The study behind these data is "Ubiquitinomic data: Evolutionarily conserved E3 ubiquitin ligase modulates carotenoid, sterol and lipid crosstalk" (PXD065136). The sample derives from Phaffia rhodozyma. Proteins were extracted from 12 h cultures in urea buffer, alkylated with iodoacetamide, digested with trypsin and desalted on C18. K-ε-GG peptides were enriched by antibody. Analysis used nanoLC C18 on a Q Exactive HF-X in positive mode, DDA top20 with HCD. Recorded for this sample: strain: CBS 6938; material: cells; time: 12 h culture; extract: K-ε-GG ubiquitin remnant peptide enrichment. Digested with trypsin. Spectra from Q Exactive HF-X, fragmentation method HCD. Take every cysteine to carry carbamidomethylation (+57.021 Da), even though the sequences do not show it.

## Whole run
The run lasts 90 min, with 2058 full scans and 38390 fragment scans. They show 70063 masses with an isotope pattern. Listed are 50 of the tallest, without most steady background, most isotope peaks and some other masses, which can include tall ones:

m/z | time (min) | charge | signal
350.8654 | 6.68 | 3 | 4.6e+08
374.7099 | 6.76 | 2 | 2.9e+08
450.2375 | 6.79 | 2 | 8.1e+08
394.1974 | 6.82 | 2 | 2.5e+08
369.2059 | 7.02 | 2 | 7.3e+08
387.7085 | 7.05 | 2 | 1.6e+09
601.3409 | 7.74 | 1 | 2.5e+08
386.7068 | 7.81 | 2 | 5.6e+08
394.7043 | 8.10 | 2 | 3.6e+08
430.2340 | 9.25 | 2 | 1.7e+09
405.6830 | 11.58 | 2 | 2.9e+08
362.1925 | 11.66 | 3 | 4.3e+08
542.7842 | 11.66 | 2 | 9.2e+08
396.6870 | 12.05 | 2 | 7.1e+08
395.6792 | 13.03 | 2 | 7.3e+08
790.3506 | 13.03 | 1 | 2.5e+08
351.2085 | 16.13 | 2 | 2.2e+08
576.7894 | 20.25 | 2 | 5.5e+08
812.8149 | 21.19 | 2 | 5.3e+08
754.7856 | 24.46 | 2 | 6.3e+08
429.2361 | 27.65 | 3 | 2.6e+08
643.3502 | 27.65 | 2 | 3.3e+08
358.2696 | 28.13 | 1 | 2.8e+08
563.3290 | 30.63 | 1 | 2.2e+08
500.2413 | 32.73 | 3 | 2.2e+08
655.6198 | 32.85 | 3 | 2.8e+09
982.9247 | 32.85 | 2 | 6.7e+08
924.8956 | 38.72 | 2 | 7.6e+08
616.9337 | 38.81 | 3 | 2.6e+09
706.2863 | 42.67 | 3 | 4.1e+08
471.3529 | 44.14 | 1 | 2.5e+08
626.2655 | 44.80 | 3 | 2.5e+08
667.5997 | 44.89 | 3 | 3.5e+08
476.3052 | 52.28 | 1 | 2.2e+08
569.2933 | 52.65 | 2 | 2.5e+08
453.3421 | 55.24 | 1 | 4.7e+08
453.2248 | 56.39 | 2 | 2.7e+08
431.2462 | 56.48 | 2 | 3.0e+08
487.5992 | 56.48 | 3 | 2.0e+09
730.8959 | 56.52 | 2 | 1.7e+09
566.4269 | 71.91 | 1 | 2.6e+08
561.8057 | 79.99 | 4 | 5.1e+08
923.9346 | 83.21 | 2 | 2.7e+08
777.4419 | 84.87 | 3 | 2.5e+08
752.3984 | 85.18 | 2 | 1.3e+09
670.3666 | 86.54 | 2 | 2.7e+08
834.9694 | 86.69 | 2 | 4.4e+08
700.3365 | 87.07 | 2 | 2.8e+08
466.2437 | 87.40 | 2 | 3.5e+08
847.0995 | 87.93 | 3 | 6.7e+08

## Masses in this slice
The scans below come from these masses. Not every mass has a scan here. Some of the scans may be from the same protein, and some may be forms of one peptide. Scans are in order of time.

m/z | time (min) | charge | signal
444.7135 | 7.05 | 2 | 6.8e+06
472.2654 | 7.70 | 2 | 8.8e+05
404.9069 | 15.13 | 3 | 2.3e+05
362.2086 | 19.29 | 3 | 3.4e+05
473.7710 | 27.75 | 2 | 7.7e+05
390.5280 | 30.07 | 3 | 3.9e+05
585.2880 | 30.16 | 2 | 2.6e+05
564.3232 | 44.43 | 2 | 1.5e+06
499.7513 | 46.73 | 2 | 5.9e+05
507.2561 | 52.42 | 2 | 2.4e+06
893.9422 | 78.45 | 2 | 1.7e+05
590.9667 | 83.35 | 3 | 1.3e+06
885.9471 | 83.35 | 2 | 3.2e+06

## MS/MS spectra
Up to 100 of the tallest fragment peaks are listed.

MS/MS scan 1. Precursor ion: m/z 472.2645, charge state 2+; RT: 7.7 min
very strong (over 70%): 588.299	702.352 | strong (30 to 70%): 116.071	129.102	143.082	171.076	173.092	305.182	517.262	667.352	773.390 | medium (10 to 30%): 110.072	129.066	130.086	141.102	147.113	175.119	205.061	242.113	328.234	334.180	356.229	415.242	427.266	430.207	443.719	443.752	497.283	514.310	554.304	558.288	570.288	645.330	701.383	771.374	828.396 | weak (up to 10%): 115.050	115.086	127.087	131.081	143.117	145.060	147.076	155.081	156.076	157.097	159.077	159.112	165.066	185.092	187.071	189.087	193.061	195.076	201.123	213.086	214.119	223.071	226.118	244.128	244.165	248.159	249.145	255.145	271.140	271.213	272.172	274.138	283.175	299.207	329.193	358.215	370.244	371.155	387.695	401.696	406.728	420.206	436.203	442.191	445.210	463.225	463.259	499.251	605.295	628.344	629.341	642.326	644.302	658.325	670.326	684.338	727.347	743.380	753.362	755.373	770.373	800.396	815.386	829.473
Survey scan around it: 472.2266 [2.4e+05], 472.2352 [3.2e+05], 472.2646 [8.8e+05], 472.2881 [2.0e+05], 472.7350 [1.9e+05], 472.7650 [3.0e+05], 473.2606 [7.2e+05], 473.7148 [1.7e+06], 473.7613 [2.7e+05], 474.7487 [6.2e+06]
Ranked matches:
* K[GG]LAPDGTK (near certain, 99%)
Peak labels: y6 588.299; y1-H2O 129.102; y5 517.262; y3 305.182; y1 147.113; b3 427.266; y7 701.383; a2 328.234; b2 356.229; y1-NH3 130.086; y6-H2O 570.288; y5-H2O 499.251; y4 420.206; y2 248.159; parent-H2O++ 463.259; int PDGT 371.155

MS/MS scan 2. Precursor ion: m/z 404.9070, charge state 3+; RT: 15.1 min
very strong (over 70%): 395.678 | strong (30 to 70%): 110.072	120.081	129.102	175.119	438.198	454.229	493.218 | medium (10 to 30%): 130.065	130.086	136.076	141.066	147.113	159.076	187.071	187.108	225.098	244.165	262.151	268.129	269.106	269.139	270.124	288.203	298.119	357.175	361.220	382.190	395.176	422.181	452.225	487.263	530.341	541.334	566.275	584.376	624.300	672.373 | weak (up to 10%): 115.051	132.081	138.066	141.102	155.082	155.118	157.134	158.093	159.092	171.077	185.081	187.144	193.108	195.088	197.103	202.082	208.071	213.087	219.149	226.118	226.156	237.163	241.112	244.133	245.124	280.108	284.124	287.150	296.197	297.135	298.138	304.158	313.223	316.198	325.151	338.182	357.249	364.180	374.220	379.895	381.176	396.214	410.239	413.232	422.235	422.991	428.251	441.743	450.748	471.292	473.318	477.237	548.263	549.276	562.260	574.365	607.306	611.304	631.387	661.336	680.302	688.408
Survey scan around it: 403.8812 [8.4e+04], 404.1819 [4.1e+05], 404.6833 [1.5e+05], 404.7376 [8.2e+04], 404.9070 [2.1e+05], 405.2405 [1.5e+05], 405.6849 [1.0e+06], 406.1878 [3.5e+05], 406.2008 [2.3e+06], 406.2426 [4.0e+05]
Ranked matches:
* KLAPDGTK[GG]IR (very likely, 90%)
Peak labels: y1 175.119; y2 288.203; y3 530.341; b3 313.223; y7-H2O++ 441.743; b3-NH3 296.197; y7++ 450.748; y1-NH3 158.093; y5 688.408; y4 631.387; y4++ 316.198
Looks chimeric with: HMIPSPK, charge 2, m/z 405.22; its peaks: y1 147.113; y2 244.165; b2 269.106; b3 382.190; y4 428.251; y5 541.334; b5 566.275; y6 672.373

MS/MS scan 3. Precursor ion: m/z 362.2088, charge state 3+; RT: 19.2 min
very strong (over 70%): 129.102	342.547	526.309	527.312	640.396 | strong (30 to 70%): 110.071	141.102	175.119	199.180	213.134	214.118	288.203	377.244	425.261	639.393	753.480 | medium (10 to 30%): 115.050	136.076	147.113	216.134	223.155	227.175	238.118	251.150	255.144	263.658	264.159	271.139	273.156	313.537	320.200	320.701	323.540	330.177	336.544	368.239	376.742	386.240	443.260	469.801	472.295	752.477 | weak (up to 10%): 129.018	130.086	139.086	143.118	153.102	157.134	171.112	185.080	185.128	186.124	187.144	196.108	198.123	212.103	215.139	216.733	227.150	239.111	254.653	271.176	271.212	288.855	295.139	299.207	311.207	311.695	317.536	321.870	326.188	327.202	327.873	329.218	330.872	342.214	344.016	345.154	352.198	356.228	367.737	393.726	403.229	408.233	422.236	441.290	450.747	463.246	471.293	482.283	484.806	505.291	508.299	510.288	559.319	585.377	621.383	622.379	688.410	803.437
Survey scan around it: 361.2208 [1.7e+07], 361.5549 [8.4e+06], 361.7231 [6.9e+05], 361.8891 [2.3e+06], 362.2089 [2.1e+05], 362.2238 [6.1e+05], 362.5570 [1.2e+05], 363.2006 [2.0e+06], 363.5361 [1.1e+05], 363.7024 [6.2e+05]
Against scan 2, this peptide measures about 128.09 Da lighter. The peaks in common include that scan's y1, y2, y5 and y7++. Shifted by that mass: scan 2's b3 to 185.128 (b2 here).
Ranked matches:
* LAPDGTK[GG]IR (likely, 65%)
Peak labels: y2 288.203; y1 175.119; y6 803.437; y5 688.410; a2 157.134; y7++ 450.747; y2-NH3 271.176; b2 185.128

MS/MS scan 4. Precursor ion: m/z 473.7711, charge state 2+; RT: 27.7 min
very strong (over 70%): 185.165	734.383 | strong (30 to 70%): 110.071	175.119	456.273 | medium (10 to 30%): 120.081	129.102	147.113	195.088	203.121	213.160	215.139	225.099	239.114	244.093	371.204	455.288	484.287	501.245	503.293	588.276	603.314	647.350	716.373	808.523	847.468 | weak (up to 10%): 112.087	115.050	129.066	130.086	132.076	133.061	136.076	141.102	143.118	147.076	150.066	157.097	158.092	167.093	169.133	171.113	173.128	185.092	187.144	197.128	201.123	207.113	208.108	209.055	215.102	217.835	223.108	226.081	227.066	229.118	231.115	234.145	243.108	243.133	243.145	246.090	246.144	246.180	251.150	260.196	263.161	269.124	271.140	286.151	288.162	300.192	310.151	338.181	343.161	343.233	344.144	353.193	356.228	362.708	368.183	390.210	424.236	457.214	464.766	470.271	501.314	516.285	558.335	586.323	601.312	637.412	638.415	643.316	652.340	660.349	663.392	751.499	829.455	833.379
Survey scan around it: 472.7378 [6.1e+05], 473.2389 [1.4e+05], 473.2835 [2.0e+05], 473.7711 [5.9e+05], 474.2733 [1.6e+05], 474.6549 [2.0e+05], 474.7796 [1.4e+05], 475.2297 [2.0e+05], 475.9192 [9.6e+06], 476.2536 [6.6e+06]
Ranked matches:
* VLSYLHSK (near certain, 99%)
Peak labels: y6 734.383; a2 185.165; imm H 110.071; y3 371.204; y1-H2O 129.102; b2 213.160; y7 847.468; int SYLH 501.245; y4 484.287; y5 647.350; y1 147.113; y6-H2O 716.373; int HS 225.099; imm Y 136.076; y3-H2O 353.193; y2 234.145; int LS 201.123; int LS-CO 173.128; y1-NH3 130.086; y7++ 424.236; y7-H2O 829.455; int LHS 338.181; int LH 251.150; parent-H2O++ 464.766; b3 300.192

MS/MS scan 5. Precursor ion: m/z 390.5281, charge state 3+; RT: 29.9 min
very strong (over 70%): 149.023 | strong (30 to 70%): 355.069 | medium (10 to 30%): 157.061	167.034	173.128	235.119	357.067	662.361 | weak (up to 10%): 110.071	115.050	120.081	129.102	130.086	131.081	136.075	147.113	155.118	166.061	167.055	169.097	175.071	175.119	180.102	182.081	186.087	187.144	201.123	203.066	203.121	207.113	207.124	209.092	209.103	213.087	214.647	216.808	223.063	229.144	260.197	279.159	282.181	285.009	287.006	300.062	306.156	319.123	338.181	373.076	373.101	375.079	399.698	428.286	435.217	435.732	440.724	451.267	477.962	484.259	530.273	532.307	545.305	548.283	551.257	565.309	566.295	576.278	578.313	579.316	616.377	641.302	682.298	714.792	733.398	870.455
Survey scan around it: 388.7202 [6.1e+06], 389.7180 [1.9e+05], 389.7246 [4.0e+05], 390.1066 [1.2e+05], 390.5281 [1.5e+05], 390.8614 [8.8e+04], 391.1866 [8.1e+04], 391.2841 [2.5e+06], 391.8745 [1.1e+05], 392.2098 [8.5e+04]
Ranked matches:
* SDPHAPNLYR (near certain, 99%)
Peak labels: y5 662.361; y6 733.398; a2 175.071; y1 175.119; y7++ 435.732; imm Y 136.075; b2 203.066; y2 338.181; imm H 110.071; y8++ 484.259; y3 451.267; y7 870.455; y4 565.309; y4-NH3 548.283

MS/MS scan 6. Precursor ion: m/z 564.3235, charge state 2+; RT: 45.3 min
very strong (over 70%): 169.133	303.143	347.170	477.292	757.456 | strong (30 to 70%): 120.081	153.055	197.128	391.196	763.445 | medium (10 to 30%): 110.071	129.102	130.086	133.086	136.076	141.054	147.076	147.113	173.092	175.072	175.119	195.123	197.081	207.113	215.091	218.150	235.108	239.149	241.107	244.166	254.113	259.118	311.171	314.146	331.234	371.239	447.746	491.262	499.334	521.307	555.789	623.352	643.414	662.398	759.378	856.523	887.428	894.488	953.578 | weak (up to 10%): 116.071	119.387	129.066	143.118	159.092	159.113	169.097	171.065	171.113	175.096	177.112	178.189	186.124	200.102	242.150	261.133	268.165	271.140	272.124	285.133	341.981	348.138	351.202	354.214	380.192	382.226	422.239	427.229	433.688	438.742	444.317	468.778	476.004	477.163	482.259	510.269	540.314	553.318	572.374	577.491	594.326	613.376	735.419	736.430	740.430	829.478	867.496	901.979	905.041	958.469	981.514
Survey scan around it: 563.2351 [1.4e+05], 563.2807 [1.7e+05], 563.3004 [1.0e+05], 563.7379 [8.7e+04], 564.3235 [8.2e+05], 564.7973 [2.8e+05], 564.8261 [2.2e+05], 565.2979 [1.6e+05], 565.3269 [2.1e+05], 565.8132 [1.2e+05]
Ranked matches:
* SSPVNAQILAK (near certain, 99%)
Peak labels: y7 757.456; y9++ 477.292; y8 856.523; y1-H2O 129.102; y1 147.113; y9 953.578; a2 147.076; y6 643.414; y2 218.150; b2 175.072; int PVN 311.171; y3 331.234; y1-NH3 130.086; b3-H2O 254.113; int NAQ 314.146; int PVNAQI 623.352; int NAQI 427.229; y9-NH3++ 468.778; y5 572.374; b3 272.124; y4 444.317; int PVNAQ 510.269; y7-NH3 740.430

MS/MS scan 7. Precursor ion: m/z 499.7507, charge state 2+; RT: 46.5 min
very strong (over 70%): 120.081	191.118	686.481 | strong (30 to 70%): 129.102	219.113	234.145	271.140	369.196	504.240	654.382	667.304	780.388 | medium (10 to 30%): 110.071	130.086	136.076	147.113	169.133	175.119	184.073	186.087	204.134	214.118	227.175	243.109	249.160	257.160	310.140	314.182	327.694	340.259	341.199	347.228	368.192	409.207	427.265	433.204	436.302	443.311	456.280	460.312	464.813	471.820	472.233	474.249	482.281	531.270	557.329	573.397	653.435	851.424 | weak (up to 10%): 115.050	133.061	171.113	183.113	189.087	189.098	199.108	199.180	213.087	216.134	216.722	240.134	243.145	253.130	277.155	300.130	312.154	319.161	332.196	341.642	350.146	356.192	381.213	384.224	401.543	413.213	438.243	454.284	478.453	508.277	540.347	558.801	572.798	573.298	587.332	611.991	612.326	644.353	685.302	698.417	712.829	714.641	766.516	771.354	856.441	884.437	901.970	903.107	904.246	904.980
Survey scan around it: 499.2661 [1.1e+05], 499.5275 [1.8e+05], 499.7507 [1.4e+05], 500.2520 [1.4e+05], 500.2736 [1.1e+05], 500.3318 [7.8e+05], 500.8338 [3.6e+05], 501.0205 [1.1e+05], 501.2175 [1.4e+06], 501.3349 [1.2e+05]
Ranked matches:
* FALYANDGK (near certain, 99%)
Peak labels: imm F 120.081; a2 191.118; y1-H2O 129.102; b2 219.113; y6 667.304; y7 780.388; y5 504.240; y1 147.113; imm Y 136.076; y1-NH3 130.086; y2 204.134; y4 433.204; y8 851.424; y3 319.161; b3 332.196

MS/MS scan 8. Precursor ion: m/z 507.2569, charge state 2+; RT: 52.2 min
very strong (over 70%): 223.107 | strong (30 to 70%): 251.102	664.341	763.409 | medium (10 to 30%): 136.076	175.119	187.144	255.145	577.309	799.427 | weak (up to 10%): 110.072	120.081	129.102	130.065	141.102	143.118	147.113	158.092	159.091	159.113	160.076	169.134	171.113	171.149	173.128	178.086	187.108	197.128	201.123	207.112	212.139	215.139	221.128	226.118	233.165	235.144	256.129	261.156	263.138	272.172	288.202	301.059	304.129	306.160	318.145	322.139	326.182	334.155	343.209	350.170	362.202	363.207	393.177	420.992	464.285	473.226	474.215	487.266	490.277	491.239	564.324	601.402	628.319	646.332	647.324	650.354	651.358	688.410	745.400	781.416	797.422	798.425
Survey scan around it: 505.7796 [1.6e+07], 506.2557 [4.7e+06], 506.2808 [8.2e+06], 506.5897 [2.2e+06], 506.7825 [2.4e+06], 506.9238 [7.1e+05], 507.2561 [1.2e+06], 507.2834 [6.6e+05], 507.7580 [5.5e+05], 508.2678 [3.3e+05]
Ranked matches:
* SYVSSFAPR (near certain, 99%)
Peak labels: a2 223.107; y6 664.341; b2 251.102; y7 763.409; y5 577.309; y1 175.119; y2-NH3 255.145; imm Y 136.076; y4 490.277; imm F 120.081; y2 272.172; y3 343.209; int VS 187.108; b3 350.170; int YV-CO 235.144; y3-NH3 326.182; y6-H2O 646.332; y7-H2O 745.400; int VS-CO 159.113; y1-NH3 158.092; int SSF-H2O 304.129; int SSFA 393.177; int YV 263.138; int SSF 322.139

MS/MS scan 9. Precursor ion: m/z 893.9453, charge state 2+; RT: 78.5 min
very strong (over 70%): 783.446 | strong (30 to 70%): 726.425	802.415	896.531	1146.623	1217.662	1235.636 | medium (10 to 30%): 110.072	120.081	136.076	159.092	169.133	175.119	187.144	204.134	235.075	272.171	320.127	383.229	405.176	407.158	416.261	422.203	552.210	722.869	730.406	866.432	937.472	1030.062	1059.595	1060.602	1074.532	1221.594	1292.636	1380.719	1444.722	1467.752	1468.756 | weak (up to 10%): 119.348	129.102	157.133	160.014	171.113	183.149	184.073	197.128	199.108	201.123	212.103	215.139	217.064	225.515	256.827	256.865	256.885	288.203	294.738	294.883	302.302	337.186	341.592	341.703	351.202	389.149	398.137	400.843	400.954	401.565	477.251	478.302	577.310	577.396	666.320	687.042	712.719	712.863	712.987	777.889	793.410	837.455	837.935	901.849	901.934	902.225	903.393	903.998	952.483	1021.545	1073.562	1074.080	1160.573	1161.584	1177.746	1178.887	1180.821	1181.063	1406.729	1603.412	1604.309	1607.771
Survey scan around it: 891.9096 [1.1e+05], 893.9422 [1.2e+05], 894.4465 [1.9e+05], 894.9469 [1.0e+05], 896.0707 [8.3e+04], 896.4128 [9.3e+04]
Ranked matches:
* TAM[Oxidation]SYASYLGPNVQIR (near certain, 99%)
Peak labels: y7 783.446; y10 1146.623; y8 896.531; y11 1217.662; y6 726.425; y1 175.119; y9 13C 1060.602; y9 1059.595; y3 416.261; y12 1380.719; y13 13C 1468.756; imm Y 136.076; b3 320.127; b5-H2O 552.210; y13 1467.752; b4 407.158; int M[Oxidation]SY 398.137; y2 288.203; b4-H2O 389.149

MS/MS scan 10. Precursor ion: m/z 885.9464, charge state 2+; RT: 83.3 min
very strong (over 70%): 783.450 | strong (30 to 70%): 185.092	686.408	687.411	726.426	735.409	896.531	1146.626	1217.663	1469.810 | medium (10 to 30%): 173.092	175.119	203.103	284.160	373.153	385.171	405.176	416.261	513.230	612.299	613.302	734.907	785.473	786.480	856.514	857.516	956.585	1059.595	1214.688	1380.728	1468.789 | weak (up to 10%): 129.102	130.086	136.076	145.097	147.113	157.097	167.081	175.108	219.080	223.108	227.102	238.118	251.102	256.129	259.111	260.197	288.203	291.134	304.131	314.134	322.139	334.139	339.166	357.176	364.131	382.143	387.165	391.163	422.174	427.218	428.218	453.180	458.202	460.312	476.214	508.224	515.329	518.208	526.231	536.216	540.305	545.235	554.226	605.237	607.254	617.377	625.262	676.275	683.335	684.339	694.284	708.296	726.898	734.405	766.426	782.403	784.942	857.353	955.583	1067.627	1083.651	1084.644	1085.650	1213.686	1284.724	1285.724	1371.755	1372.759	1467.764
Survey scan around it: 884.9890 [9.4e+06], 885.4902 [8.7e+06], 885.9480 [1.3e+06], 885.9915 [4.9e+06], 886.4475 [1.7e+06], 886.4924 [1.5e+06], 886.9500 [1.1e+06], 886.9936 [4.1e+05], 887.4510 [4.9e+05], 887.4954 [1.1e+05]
Compared with scan 9, the neutral mass is about 16.00 Da lighter. The peaks in common include that scan's y6, y7, y8, y9, y10, y11, y12 and y13. Moved by the same mass: scan 9's b3 to 304.131, b4 to 391.163.
Ranked matches:
* TAMSYASYLGPNVQIR (near certain, 99%)
Peak labels: y7 783.450; y8 896.531; y10 1146.626; y6 726.426; y11 1217.663; y9 1059.595; b2 173.092; y12 1380.728; y1 175.119; b4-H2O 373.153; y3 416.261; y13 1467.764; b3 304.131; b5-H2O 536.216; imm Y 136.076; b6-H2O 607.254; b4 391.163; int SYA 322.139; a2 145.097; b5 554.226; y7-NH3 766.426; y2 288.203; b6 625.262; int MSY-H2O 364.131; a5 526.231; b7-H2O 694.284; b8-H2O 857.353; y4 515.329; int MSY 382.143; int AMSY 453.180

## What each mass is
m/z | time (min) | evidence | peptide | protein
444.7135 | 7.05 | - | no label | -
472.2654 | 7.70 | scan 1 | K[GG]LAPDGTK | Alkyl hydroperoxide reductase/peroxiredoxin (A0A0F7SHL4)
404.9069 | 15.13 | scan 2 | KLAPDGTK[GG]IR | Alkyl hydroperoxide reductase/peroxiredoxin (A0A0F7SHL4)
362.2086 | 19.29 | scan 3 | LAPDGTK[GG]IR (uncertain) | Alkyl hydroperoxide reductase/peroxiredoxin (A0A0F7SHL4), if the peptide is right
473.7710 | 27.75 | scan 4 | VLSYLHSK | M13 family peptidase (A0A0F7SIT7)
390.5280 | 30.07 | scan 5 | SDPHAPNLYR | M13 family peptidase (A0A0F7SIT7)
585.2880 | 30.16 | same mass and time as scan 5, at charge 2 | SDPHAPNLYR | M13 family peptidase (A0A0F7SIT7)
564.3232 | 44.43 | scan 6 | SSPVNAQILAK | M13 family peptidase (A0A0F7SIT7)
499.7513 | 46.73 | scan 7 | FALYANDGK | Alkyl hydroperoxide reductase/peroxiredoxin (A0A0F7SHL4)
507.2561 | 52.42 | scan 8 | SYVSSFAPR | M13 family peptidase (A0A0F7SIT7)
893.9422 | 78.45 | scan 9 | TAM[Oxidation]SYASYLGPNVQIR | M13 family peptidase (A0A0F7SIT7)
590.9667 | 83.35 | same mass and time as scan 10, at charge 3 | TAMSYASYLGPNVQIR | M13 family peptidase (A0A0F7SIT7)
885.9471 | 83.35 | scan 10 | TAMSYASYLGPNVQIR | M13 family peptidase (A0A0F7SIT7)

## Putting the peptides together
- Scans 1, 2 and 7: 3 peptides of Alkyl hydroperoxide reductase/peroxiredoxin (A0A0F7SHL4, Phaffia rhodozyma). These scans cover residues 106-115 and 146-154 of its 179 residues. Scan 3 may belong here too.
- Scans 4, 5, 6, 8, 9 and 10: 5 peptides of M13 family peptidase (A0A0F7SIT7, Phaffia rhodozyma). These scans cover residues 324-331, 431-441, 486-494, 531-546 and 872-881 of its 913 residues.